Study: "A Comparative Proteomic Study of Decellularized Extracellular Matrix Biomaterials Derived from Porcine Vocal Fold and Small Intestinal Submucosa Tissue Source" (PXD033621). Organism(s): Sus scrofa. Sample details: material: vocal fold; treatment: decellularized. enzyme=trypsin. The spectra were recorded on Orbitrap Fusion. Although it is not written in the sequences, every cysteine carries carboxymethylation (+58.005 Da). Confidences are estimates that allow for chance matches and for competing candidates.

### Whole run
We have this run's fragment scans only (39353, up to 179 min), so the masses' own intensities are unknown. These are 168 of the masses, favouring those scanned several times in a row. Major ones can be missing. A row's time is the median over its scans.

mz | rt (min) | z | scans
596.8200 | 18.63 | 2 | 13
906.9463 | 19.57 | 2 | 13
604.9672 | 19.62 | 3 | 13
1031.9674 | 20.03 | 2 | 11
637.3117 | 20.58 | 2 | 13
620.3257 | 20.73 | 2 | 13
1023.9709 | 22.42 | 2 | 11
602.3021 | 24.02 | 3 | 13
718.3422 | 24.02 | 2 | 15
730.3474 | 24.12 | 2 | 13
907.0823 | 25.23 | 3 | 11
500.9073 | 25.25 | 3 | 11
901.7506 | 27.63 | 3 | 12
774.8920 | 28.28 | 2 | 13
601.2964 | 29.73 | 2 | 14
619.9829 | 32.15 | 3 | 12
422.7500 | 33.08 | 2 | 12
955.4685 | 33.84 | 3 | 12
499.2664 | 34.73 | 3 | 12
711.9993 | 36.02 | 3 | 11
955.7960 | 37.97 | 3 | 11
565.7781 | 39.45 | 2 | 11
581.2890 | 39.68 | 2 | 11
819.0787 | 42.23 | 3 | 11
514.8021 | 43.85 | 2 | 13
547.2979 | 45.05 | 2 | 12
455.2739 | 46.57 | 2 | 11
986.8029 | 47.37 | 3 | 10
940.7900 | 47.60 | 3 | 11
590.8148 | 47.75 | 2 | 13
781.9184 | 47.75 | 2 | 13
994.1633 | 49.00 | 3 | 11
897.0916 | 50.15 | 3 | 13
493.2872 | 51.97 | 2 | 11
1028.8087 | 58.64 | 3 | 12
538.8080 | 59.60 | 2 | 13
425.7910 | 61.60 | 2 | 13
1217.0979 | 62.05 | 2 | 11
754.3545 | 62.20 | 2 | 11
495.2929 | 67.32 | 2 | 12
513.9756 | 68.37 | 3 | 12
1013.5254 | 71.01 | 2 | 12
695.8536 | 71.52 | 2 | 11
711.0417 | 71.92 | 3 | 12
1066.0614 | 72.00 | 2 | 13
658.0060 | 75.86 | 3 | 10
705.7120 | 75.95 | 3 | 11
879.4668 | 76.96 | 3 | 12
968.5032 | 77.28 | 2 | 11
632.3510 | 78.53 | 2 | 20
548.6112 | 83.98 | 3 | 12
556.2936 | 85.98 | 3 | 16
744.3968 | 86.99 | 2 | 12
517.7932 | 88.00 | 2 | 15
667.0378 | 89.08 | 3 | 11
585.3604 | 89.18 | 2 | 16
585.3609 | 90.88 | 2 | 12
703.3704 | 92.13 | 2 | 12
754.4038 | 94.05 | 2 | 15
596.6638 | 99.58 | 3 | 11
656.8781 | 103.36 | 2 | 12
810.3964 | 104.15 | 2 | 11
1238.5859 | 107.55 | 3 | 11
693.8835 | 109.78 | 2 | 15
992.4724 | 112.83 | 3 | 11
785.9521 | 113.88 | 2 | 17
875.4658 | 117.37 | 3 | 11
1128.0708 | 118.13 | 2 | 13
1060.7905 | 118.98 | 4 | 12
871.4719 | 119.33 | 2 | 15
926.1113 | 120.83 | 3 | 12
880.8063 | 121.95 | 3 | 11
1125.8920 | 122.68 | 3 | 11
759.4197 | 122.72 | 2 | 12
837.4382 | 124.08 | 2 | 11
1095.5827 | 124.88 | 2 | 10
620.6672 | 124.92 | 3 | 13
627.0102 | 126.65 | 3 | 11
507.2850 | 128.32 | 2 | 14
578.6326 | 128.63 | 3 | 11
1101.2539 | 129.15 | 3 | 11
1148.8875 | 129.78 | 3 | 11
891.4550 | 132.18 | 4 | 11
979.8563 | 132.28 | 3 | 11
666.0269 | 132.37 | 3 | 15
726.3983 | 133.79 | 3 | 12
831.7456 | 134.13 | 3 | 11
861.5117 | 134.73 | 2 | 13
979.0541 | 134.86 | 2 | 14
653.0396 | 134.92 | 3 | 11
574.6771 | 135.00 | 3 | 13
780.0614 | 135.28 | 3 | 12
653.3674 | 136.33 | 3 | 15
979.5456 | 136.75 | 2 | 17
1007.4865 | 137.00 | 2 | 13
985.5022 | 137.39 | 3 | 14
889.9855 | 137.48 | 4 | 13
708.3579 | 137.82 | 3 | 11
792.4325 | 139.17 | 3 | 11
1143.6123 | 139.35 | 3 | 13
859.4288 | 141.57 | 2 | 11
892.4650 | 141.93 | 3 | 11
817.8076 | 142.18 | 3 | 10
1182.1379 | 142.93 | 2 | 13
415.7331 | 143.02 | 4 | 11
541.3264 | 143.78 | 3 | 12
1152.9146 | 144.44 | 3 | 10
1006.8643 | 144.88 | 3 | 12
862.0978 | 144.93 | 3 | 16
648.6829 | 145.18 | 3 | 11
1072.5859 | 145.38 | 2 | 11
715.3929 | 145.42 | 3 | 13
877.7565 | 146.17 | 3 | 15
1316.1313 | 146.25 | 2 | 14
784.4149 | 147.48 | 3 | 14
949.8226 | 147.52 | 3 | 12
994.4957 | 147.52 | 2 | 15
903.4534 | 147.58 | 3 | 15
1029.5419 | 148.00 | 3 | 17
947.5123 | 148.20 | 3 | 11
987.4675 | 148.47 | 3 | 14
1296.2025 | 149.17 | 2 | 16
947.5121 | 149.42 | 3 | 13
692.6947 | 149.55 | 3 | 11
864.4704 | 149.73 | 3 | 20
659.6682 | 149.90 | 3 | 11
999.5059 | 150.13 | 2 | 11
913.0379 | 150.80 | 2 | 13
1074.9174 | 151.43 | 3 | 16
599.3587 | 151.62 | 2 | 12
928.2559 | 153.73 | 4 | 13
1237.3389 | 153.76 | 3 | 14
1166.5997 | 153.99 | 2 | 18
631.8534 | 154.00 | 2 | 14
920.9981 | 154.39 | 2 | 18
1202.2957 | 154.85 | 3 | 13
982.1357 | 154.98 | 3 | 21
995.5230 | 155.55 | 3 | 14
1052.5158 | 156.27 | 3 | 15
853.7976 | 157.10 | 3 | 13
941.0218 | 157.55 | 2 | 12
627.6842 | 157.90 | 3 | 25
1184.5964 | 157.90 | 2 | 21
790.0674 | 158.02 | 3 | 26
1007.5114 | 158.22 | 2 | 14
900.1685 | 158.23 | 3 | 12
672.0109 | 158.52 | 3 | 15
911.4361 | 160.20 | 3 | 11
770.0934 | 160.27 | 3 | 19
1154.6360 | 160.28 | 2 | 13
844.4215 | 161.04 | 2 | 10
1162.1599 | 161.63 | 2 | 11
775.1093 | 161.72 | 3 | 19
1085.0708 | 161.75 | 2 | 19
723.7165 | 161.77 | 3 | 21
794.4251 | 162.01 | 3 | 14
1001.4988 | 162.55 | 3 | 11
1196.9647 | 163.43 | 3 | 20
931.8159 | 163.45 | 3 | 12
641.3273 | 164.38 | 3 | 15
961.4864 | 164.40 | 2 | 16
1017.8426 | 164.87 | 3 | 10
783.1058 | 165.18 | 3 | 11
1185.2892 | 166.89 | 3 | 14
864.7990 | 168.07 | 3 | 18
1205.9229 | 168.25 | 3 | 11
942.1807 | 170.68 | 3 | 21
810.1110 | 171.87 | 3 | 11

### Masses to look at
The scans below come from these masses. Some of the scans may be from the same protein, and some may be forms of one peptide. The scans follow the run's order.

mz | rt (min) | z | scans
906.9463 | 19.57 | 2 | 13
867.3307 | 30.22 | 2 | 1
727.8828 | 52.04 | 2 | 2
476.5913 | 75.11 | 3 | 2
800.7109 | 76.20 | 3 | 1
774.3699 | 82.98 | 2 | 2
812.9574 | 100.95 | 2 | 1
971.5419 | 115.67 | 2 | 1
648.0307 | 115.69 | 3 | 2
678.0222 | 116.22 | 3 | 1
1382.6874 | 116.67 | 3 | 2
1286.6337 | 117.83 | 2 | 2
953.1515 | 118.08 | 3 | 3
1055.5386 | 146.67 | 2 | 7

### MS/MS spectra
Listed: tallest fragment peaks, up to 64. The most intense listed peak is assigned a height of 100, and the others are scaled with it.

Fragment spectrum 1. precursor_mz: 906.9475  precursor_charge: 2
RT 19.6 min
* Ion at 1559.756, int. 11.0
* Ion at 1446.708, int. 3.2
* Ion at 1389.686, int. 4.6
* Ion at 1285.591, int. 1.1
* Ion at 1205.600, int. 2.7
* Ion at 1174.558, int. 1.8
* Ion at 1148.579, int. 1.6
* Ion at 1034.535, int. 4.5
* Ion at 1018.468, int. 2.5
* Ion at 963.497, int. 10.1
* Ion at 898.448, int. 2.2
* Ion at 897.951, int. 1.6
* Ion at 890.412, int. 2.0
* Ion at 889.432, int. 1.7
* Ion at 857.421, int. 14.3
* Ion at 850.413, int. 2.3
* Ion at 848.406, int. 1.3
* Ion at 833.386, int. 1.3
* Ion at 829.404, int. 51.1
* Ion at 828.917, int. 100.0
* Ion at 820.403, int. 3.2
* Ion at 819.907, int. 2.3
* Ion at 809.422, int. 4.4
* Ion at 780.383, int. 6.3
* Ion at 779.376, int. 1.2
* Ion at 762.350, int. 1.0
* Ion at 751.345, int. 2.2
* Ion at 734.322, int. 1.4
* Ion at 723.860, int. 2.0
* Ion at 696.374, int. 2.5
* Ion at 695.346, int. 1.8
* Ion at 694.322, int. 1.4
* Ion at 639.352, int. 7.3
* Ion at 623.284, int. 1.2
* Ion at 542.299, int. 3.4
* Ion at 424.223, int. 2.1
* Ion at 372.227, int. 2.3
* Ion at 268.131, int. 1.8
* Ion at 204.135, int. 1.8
Fragment ions: no assignments
Best hit: unassigned

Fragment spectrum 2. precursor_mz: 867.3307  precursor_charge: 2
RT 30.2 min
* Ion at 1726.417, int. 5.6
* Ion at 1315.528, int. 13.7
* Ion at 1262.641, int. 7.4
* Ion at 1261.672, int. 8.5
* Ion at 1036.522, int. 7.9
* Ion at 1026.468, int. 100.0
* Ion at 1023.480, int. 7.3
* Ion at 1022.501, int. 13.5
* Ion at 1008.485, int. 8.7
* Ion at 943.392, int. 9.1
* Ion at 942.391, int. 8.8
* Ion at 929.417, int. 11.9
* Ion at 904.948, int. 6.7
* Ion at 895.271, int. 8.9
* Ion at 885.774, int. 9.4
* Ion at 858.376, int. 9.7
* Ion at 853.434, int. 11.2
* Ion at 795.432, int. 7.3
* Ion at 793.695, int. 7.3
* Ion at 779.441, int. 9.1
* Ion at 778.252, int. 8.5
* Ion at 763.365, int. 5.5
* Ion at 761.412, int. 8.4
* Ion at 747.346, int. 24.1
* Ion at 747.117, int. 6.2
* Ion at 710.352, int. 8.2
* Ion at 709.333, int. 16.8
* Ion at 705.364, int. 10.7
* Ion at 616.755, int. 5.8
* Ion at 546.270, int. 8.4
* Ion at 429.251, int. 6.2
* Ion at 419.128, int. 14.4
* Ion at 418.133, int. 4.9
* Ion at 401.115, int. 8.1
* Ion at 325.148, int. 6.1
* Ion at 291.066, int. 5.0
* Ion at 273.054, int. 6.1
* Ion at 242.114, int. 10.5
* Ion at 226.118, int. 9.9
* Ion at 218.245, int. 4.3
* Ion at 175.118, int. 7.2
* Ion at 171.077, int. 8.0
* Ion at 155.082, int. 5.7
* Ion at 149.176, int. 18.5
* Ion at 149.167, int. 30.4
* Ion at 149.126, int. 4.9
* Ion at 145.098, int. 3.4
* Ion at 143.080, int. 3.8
Fragment ions:
175.118,y1 +R
546.270,y5
709.333,y6 +Y
929.417,y8 +GY
1026.468,y9 +P
1315.528,y11 +CQ
291.066,b2 +CE
419.128,b3 +Q
273.054,b2-18
401.115,b3-18
Best hit: CEQCQPGYYGDAQR, 0.99
From: Basement membrane-specific heparan sulfate proteoglycan core protein (A0A481BCW8)

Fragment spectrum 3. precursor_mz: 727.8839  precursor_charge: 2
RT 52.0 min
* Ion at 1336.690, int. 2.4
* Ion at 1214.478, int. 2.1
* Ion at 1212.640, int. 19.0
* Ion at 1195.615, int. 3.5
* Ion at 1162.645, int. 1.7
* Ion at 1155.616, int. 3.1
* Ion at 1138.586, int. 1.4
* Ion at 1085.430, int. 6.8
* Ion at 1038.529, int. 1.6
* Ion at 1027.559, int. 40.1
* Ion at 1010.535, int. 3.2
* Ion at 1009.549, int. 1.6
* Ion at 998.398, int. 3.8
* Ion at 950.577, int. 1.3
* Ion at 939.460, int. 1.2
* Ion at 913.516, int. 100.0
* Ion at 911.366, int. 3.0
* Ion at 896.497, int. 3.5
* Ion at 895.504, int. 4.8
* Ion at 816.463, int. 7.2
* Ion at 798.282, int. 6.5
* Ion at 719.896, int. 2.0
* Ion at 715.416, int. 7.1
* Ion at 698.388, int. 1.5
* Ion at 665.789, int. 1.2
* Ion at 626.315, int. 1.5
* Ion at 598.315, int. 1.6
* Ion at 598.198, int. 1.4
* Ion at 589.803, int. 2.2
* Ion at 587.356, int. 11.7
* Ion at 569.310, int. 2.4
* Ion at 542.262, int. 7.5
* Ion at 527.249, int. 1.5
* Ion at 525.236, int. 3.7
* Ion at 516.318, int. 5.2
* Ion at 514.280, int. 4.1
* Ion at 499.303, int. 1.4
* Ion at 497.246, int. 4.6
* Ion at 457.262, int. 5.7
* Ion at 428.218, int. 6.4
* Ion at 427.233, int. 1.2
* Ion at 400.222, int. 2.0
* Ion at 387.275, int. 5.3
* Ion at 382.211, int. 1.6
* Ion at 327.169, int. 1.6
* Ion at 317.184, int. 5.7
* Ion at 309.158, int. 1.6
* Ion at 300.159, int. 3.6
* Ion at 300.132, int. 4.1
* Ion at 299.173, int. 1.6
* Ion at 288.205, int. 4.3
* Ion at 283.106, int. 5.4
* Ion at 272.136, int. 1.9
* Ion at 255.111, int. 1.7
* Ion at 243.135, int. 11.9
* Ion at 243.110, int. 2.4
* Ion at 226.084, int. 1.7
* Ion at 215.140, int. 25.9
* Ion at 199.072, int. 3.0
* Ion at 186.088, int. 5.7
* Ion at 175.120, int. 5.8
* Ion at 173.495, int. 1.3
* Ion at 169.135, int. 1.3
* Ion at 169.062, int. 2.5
Fragment ions:
175.120,y1 +R
816.463,y7
913.516,y8 +P
457.262,y8^2
300.132,b2 +(fo)-RD
542.262,b4 +EL
400.222,y7-17^2
895.504,y8-18
896.497,y8-17
283.106,b2-17
525.236,b4-17
272.136,a2
215.140,internal EL-28
243.135,internal EL
Best hit: (fo)-RDELPDVEKLGR, 0.25
From: N-acylneuraminate cytidylyltransferase (CMAS, A0A4X1VF31), if the peptide is right

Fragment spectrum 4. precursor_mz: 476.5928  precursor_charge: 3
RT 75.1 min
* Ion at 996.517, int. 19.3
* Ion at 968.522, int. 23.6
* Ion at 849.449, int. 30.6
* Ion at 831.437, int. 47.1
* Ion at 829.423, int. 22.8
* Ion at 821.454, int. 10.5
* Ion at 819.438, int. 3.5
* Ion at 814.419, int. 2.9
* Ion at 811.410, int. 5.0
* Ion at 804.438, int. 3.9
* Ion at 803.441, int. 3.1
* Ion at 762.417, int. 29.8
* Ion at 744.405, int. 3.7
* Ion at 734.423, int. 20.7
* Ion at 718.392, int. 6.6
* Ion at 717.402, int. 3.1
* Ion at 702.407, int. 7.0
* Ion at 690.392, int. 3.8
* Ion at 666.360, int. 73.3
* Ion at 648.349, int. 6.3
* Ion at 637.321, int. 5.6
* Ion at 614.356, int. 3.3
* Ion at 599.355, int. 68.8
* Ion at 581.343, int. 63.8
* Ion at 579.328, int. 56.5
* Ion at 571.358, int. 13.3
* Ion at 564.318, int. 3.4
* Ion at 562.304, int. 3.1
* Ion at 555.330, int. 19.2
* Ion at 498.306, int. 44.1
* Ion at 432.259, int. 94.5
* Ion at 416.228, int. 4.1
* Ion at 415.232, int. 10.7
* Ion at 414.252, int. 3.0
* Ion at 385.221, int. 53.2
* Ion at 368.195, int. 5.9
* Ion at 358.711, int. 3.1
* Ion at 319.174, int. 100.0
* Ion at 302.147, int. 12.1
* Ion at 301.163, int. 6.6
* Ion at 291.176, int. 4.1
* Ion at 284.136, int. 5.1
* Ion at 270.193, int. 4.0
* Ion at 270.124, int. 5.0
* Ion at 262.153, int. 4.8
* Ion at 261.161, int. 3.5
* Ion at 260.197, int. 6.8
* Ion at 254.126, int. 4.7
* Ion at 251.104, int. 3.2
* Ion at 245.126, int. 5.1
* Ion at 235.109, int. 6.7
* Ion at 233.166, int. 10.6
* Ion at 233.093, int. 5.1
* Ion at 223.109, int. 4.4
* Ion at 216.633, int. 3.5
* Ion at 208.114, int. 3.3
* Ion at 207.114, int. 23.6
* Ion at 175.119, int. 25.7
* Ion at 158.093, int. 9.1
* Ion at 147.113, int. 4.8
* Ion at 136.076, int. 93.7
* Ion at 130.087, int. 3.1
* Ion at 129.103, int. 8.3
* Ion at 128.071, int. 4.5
Fragment ions:
175.119,y1 +R
262.153,y2 +S
319.174,y3 +G
432.259,y4 +L
216.633,y4^2
579.328,y5 +F
666.360,y6 +S
829.423,y7 +Y
270.193,b2 +RL
385.221,b3 +D
498.306,b4 +L
599.355,b5 +T
762.417,b6 +Y
849.449,b7 +S
996.517,b8 +F
158.093,y1-17
245.126,y2-17
301.163,y3-18
302.147,y3-17
414.252,y4-18
415.232,y4-17
562.304,y5-17
648.349,y6-18
811.410,y7-18
368.195,b3-17
581.343,b5-18
291.176,b5-18^2
744.405,b6-18
831.437,b7-18
571.358,a5
734.423,a6
821.454,a7
968.522,a8
207.114,internal SF-28
223.109,internal YS-28
233.093,internal YS-18
233.166,internal FL-28
235.109,internal SF
251.104,internal YS
261.161,internal FL
136.076,imm. Y
Best hit: RLDLTYSFLGSR, 0.99
From: Basement membrane-specific heparan sulfate proteoglycan core protein (A0A481BCW8)

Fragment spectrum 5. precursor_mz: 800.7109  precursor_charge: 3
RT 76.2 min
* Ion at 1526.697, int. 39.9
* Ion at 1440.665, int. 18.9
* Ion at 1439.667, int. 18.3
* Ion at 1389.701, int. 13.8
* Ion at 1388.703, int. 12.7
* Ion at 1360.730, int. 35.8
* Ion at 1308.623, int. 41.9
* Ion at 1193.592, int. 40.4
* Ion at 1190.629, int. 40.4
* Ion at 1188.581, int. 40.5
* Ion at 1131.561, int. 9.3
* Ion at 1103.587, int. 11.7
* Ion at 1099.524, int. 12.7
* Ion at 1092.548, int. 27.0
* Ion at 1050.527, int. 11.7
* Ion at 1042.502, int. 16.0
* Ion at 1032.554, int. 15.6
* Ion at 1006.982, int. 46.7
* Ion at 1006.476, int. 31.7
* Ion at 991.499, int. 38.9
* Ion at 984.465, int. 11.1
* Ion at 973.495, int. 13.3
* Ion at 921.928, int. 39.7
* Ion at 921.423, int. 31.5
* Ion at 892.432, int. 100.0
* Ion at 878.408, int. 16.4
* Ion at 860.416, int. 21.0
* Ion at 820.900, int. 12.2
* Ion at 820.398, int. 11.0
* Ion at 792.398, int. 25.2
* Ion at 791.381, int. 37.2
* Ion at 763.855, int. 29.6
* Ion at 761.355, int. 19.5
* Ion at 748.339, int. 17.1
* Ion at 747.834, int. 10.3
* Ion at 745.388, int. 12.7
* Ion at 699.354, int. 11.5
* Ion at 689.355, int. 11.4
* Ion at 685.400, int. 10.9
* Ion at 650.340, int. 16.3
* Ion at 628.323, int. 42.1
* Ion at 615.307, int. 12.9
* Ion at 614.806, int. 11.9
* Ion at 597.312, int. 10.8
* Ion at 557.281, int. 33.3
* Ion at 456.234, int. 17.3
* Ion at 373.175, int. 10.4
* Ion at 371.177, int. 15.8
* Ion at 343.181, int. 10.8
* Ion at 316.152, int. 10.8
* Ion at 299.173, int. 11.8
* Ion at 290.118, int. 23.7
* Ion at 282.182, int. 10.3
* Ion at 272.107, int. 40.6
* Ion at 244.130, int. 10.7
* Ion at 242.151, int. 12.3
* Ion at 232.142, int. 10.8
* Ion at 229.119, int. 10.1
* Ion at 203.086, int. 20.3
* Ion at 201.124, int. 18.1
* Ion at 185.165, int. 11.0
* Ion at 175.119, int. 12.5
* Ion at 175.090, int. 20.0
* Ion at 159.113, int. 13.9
Fragment ions:
175.119,y1 +R
232.142,y2 +G
456.234,y4 +SH
557.281,y5 +T
628.323,y6 +A
791.381,y7 +Y
892.432,y8 +T
991.499,y9 +V
1092.548,y10 +T
1193.592,y11 +T
1308.623,y12 +D
1439.667,y13 +M
1526.697,y14 +S
763.855,y14^2
820.398,y15^2 +I
921.423,y17^2 +SD
1006.476,y19^2 +GL
1099.524,y21^2 +SV
203.086,b2 +MA
290.118,b3 +S
761.355,b8
973.495,y9-18
272.107,b3-18
371.177,b4-18
175.090,a2
201.124,internal LS
229.119,internal DI
244.130,internal SVG
316.152,internal LSD
373.175,internal GLSD
820.900,y15^2 13C
921.928,y17^2 13C
1006.982,y19^2 13C
1440.665,y13 13C
Best hit: MASVGLSDISMDTTVTYATSHGR, 0.99
From: Basement membrane-specific heparan sulfate proteoglycan core protein (A0A481BCW8)

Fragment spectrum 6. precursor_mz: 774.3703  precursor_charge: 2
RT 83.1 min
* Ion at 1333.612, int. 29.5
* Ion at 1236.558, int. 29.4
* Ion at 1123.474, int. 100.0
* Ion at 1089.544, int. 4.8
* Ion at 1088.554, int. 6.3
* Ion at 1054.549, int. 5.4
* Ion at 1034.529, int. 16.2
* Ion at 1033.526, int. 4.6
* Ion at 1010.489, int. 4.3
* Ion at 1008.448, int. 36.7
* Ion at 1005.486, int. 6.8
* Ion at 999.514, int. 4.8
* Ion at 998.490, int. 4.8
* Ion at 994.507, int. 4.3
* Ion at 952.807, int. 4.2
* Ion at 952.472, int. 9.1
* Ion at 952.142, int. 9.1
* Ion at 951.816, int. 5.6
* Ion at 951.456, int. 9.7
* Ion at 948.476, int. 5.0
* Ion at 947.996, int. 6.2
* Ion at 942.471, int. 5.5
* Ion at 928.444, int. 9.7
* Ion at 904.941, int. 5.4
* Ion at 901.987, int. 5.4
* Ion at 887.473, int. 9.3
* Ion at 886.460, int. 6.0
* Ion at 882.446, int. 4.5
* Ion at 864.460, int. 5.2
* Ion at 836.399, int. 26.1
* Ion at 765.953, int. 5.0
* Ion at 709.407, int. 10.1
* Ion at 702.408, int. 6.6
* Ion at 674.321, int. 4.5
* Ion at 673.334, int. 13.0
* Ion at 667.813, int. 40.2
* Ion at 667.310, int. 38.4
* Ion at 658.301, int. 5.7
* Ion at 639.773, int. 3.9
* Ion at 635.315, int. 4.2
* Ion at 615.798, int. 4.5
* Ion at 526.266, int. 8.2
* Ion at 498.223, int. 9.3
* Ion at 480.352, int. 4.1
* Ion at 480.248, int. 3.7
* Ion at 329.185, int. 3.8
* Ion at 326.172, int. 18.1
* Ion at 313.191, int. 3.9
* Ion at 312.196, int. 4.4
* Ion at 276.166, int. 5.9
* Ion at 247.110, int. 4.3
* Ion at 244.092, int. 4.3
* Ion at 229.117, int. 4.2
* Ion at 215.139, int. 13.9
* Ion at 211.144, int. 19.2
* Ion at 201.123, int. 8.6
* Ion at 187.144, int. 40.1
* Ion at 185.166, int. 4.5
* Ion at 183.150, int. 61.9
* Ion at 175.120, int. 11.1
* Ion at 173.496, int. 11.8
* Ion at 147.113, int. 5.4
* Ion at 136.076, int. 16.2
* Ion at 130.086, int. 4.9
Fragment ions:
175.120,y1 +R
276.166,y2 +T
526.266,y4 +SY
673.334,y5 +F
836.399,y6 +Y
1008.448,y8 +GD
1123.474,y9 +D
1236.558,y10 +I
1333.612,y11 +P
667.310,y11^2
215.139,b2 +TL
312.196,b3 +P
658.301,y11-18^2
187.144,a2
183.150,internal LP-28
201.123,internal ID-28
211.144,internal LP
229.117,internal ID
326.172,internal PID
498.223,internal PIDGD
136.076,imm. Y
667.813,y11^2 13C
Best hit: TLPIDGDYFSYTR, 0.99
From: Aldehyde dehydrogenase, mitochondrial (ALDH2, Q2XQV4)

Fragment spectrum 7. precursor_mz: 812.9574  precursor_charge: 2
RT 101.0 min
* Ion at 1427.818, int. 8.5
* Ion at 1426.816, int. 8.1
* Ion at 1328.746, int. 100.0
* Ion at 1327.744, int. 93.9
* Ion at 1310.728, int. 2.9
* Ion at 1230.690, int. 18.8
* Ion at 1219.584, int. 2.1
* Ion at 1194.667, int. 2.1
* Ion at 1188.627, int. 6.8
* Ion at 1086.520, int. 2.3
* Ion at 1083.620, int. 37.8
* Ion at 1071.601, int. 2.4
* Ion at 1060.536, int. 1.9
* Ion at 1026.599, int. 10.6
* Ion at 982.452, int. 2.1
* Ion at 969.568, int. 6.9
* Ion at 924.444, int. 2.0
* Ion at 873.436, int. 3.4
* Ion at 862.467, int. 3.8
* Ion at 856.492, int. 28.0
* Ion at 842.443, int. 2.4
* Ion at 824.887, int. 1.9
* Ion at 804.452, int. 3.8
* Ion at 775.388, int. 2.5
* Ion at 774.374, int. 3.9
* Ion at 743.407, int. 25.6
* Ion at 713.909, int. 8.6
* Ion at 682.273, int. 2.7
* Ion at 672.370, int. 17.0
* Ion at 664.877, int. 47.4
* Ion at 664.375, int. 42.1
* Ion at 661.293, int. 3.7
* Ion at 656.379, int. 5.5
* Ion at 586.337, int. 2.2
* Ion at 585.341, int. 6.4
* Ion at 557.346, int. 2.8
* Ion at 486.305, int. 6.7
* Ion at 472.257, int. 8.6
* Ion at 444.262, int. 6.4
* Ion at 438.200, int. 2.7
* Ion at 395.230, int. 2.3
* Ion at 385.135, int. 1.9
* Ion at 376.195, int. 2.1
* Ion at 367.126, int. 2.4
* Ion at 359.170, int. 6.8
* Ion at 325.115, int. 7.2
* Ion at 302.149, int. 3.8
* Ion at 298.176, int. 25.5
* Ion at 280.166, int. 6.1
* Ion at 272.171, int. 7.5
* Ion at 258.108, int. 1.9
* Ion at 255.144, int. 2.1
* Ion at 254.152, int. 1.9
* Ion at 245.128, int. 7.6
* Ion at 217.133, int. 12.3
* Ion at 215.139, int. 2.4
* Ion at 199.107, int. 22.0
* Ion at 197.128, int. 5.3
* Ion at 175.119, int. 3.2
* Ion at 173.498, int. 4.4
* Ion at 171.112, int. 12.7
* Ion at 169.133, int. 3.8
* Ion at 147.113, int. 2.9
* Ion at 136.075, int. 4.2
Fragment ions:
175.119,y1 +R
272.171,y2 +P
486.305,y4 +TL
672.370,y6 +GE
743.407,y7 +A
856.492,y8 +L
969.568,y9 +L
1026.599,y10 +G
1083.620,y11 +G
1230.690,y12 +F
1327.744,y13 +P
664.375,y13^2
1426.816,y14 +V
713.909,y14^2
199.107,b2 +TP
298.176,b3 +V
395.230,b4 +P
255.144,y2-17
280.166,b3-18
171.112,a2
804.452,prec-17^2
169.133,internal PV-28
197.128,internal PV
215.139,internal TL
217.133,internal PF-28
245.128,internal PF
258.108,internal AGE
302.149,internal PFG
359.170,internal PFGG
472.257,internal PFGGL
585.341,internal PFGGLL
664.877,y13^2 13C
1328.746,y13 13C
1427.818,y14 13C
Best hit: TPVPFGGLLAGETLPR, 0.99
From: Myozenin 3 (A0A8D1JR96)

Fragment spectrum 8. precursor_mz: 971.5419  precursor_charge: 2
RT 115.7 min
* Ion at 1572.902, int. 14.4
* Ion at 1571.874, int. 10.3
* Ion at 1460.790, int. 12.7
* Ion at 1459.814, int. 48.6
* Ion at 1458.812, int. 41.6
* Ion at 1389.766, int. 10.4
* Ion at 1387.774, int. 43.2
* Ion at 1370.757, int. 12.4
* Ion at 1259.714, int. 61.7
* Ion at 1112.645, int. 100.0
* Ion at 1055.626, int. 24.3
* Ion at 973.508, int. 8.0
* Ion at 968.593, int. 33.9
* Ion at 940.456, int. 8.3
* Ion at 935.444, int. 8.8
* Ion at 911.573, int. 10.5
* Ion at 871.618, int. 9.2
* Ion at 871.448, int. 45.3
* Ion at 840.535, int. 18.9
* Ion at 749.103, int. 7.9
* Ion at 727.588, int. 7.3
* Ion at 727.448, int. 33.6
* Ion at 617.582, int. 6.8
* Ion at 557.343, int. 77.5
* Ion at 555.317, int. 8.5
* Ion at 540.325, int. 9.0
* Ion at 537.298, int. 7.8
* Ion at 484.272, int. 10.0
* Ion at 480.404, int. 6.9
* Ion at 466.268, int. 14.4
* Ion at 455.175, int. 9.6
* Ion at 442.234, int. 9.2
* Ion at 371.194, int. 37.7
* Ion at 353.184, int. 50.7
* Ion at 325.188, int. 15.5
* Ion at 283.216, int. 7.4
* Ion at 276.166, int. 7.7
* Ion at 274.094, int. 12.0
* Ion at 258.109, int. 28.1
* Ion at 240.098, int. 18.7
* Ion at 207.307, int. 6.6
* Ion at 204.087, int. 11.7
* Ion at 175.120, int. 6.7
Fragment ions:
175.120,y1 +R
276.166,y2 +T
557.343,y5 +PAL
727.448,y7 +GL
840.535,y8 +L
911.573,y9 +A
968.593,y10 +G
1055.626,y11 +S
1112.645,y12 +G
1259.714,y13 +F
1387.774,y14 +Q
1458.812,y15 +A
258.109,b2 +EQ
371.194,b3 +L
555.317,b5 +LA
1370.757,y14-17
240.098,b2-18
353.184,b3-18
466.268,b4-18
1459.814,y15 13C
Best hit: EQLLAQFGSGALGLPALTR, 0.99
From: Epiplakin (EPPK1, A0A8W4FFH6)

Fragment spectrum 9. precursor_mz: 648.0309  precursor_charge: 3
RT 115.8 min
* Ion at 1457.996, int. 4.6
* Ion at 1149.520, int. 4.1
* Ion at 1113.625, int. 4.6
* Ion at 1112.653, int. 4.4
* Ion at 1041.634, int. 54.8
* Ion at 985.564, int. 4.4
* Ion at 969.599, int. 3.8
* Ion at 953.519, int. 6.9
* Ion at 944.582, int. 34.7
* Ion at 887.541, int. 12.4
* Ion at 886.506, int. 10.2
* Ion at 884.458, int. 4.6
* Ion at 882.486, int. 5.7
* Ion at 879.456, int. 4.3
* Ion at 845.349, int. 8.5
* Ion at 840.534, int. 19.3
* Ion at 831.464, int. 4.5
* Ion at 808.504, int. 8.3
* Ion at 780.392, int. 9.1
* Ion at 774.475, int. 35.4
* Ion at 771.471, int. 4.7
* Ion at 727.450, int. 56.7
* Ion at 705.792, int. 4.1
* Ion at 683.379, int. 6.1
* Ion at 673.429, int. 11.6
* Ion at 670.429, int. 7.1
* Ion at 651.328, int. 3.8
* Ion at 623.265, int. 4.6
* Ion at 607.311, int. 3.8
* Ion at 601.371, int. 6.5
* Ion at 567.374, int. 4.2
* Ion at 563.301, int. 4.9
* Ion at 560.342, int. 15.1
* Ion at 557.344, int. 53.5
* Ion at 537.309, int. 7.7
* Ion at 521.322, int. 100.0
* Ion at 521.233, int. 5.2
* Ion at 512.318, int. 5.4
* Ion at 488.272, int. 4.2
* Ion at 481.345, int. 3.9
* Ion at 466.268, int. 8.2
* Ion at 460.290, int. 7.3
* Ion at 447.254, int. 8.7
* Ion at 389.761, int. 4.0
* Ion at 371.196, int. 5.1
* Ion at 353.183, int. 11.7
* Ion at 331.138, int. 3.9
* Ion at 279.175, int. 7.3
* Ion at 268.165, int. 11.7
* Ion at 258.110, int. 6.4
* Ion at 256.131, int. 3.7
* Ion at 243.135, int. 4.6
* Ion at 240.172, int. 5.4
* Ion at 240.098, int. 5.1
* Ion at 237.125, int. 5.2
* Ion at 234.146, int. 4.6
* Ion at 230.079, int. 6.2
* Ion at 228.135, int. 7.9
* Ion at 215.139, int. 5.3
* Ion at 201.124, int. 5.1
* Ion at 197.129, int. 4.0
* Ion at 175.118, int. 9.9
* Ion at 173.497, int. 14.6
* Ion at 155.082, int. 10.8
The same neutral mass as scan 8, at another charge and at about the same time. The peaks in common include scan 8's b2, b3, y1, y5, y7, y8 and y12.
Fragment ions:
175.118,y1 +R
460.290,y4 +ALT
557.344,y5 +P
279.175,y5^2
670.429,y6 +L
727.450,y7 +G
840.534,y8 +L
1112.653,y12
258.110,b2 +EQ
371.196,b3 +L
683.379,b6 +LAQ
240.098,b2-18
353.183,b3-18
466.268,b4-18
537.309,b5-18
268.165,internal GLP
Best hit: EQLLAQFGSGALGLPALTR, 0.99
From: Epiplakin (EPPK1, A0A8W4FFH6)

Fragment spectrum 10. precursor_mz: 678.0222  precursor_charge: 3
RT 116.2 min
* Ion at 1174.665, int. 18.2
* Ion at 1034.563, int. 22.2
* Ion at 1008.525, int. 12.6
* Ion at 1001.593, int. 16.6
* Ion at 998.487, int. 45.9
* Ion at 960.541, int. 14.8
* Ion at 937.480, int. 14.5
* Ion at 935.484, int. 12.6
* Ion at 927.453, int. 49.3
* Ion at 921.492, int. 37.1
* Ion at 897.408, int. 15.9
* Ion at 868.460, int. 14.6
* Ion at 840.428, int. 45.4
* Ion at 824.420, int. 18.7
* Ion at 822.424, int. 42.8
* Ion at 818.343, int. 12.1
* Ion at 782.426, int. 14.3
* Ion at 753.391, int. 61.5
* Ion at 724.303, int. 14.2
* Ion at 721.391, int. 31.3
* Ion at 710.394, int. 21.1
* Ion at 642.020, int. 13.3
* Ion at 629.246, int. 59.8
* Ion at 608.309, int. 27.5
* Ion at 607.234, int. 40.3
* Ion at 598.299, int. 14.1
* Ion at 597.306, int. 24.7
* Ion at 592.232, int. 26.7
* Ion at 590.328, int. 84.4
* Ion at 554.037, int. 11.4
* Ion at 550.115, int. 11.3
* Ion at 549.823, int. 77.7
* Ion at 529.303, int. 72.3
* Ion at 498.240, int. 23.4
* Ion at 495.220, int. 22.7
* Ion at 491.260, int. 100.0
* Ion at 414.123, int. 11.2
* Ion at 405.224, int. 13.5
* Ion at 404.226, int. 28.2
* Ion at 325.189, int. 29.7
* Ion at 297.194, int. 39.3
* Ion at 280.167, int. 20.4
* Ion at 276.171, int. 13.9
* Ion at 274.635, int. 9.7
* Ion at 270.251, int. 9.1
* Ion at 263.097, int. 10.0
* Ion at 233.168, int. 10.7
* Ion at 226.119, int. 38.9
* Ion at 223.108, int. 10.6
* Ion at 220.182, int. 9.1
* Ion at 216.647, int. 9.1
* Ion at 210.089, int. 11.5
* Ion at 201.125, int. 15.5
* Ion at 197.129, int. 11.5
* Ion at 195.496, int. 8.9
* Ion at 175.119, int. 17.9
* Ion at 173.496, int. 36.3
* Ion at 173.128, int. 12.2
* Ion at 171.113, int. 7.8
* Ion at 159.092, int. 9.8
Fragment ions:
175.119,y1 +R
276.171,y2 +T
404.226,y4 +GA
491.260,y5 +S
590.328,y6 +V
753.391,y7 +Y
840.428,y8 +S
927.453,y9 +S
998.487,y10 +A
226.119,b3 +GPA
325.189,b4 +V
822.424,b8
921.492,b9 +V
1034.563,b10 +L
597.306,y12-17^2
297.194,a4
171.113,internal AV
197.129,internal VP
498.240,internal PVWD
710.394,internal PVWDVL
159.092,imm. W
Best hit: GPAVPVWDVLASSYVSGATR, 0.99
From: Epiplakin (EPPK1, A0A8W4FFH6)

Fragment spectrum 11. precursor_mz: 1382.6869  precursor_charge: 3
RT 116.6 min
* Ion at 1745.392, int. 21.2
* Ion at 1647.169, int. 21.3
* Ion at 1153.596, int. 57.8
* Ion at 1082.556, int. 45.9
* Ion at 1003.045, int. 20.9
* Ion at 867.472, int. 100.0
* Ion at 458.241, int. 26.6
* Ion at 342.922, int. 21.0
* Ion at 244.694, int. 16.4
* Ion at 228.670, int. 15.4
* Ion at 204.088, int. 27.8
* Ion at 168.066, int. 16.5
Fragment ions:
458.241,y4
867.472,y8
1082.556,y10 +SQ
1153.596,y11 +A
Best hit: YSLSYTAGAQGSPLSDPDVQITGNNIMLVASQPALQGPER, 0.60
From: Basement membrane-specific heparan sulfate proteoglycan core protein (A0A481BCW8), if the peptide is right

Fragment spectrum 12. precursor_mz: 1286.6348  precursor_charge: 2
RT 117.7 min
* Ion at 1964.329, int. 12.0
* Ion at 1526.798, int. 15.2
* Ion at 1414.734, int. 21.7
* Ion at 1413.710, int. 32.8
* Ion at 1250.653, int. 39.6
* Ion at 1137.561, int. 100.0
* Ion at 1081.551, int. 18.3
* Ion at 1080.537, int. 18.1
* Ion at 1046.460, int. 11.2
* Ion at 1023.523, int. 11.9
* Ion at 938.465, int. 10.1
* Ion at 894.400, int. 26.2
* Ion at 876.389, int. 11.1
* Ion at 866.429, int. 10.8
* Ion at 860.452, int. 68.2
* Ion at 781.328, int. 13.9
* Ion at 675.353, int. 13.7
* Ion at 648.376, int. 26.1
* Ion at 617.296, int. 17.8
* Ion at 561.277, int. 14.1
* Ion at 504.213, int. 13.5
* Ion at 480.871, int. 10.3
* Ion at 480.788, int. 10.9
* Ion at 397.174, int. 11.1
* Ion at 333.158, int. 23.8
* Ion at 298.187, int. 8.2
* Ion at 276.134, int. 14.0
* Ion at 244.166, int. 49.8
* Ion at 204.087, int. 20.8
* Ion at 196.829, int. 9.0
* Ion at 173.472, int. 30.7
Fragment ions:
244.166,y2 +PK
648.376,y6
860.452,y8 +PD
1023.523,y9 +Y
1080.537,y10 +G
1137.561,y11 +G
1250.653,y12 +L
1413.710,y13 +Y
1526.798,y14 +L
276.134,b2 +FQ
333.158,b3 +G
561.277,b5 +LD
504.213,internal PDYGA
617.296,internal PDYGAI
Best hit: FQGLDLNEELYLGGYPDYGAIPK, 0.99
From: Basement membrane-specific heparan sulfate proteoglycan core protein (A0A481BCW8)

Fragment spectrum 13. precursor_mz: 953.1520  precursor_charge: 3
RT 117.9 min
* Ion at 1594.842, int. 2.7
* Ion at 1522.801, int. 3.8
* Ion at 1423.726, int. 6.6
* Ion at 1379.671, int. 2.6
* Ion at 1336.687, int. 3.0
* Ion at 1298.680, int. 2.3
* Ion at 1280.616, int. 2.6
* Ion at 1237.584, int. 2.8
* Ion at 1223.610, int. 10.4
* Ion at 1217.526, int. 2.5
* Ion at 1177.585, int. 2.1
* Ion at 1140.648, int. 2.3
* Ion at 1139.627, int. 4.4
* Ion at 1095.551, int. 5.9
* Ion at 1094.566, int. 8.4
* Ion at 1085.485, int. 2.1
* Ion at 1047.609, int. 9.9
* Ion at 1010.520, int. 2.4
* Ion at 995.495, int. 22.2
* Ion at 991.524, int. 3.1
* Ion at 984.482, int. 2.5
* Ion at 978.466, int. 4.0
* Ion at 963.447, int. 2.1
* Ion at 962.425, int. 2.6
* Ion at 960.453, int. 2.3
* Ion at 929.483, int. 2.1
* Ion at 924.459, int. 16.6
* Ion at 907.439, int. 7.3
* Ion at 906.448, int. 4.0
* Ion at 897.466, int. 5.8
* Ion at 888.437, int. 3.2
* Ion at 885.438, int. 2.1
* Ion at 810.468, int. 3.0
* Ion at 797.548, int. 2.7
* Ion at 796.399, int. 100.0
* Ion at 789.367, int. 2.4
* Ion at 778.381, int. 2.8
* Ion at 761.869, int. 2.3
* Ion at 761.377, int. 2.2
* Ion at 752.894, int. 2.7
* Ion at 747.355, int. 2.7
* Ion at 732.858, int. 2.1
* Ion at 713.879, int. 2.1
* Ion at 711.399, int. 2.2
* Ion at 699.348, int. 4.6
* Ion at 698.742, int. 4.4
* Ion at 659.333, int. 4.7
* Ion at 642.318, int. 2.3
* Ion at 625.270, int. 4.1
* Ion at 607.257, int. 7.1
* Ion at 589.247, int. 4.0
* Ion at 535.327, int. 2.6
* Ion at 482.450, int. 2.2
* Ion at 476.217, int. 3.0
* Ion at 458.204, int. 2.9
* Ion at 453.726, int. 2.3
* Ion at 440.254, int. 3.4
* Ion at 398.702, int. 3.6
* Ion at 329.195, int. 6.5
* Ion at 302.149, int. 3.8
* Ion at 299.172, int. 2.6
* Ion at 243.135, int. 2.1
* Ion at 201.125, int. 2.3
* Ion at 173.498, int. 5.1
Fragment ions:
329.195,y3 +GPR
642.318,y6 +PSE
699.348,y7 +G
796.399,y8 +P
398.702,y8^2
924.459,y9 +Q
995.495,y10 +A
1094.566,y11 +V
1223.610,y12 +E
1336.687,y13 +L
1423.726,y14 +S
1522.801,y15 +V
897.466,y18^2 +ISA
929.483,y28^3
625.270,b6
906.448,b9 +PLA
1177.585,b12 +ASI
778.381,y8-18
907.439,y9-17
453.726,y9-18^2
978.466,y10-17
752.894,y15-18^2
302.149,b3-18
476.217,b5-18
607.257,b6-18
888.437,b9-18
201.125,internal SI
243.135,internal LE
299.172,internal VAQ
440.254,internal PLAAS
Best hit: ATFSSMPLAASISAVSLEVAQPGPSEGPR, 0.99
From: Basement membrane-specific heparan sulfate proteoglycan core protein (A0A481BCW8)

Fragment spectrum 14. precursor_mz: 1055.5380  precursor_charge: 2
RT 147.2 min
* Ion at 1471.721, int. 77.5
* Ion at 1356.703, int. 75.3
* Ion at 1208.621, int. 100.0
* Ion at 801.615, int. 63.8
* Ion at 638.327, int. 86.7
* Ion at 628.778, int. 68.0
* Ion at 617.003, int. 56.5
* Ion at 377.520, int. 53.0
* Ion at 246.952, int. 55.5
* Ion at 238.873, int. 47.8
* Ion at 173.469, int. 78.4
Fragment ions: no assignments
Best hit: none found

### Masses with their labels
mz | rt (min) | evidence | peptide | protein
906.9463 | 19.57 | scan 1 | unassigned | -
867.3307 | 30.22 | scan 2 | CEQCQPGYYGDAQR | Basement membrane-specific heparan sulfate proteoglycan core protein (A0A481BCW8)
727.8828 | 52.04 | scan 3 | (fo)-RDELPDVEKLGR (only a guess) | CMAS, if the peptide is right
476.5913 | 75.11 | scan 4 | RLDLTYSFLGSR | Basement membrane-specific heparan sulfate proteoglycan core protein (A0A481BCW8)
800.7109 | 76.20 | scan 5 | MASVGLSDISMDTTVTYATSHGR | Basement membrane-specific heparan sulfate proteoglycan core protein (A0A481BCW8)
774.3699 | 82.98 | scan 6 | TLPIDGDYFSYTR | ALDH2
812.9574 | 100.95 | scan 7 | TPVPFGGLLAGETLPR | Myozenin 3 (A0A8D1JR96)
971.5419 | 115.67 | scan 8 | EQLLAQFGSGALGLPALTR | EPPK1
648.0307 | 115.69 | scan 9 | EQLLAQFGSGALGLPALTR | EPPK1
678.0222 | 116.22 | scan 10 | GPAVPVWDVLASSYVSGATR | EPPK1
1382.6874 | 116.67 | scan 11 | YSLSYTAGAQGSPLSDPDVQITGNNIMLVASQPALQGPER (uncertain) | Basement membrane-specific heparan sulfate proteoglycan core protein (A0A481BCW8), if the peptide is right
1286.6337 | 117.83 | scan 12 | FQGLDLNEELYLGGYPDYGAIPK | Basement membrane-specific heparan sulfate proteoglycan core protein (A0A481BCW8)
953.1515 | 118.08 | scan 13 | ATFSSMPLAASISAVSLEVAQPGPSEGPR | Basement membrane-specific heparan sulfate proteoglycan core protein (A0A481BCW8)
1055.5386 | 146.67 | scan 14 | unassigned | -

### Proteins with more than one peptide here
- Scans 2, 4, 5, 12 and 13: 5 peptides of Basement membrane-specific heparan sulfate proteoglycan core protein (A0A481BCW8). These scans cover residues 705-727, 1190-1203, 1499-1527, 3799-3821 and 4098-4109 of its 4403 residues. Scan 11 may belong here too.
- Scans 8, 9 and 10: 2 peptides of Epiplakin (EPPK1, A0A8W4FFH6). These scans cover residues 2756-2794 of its 3970 residues.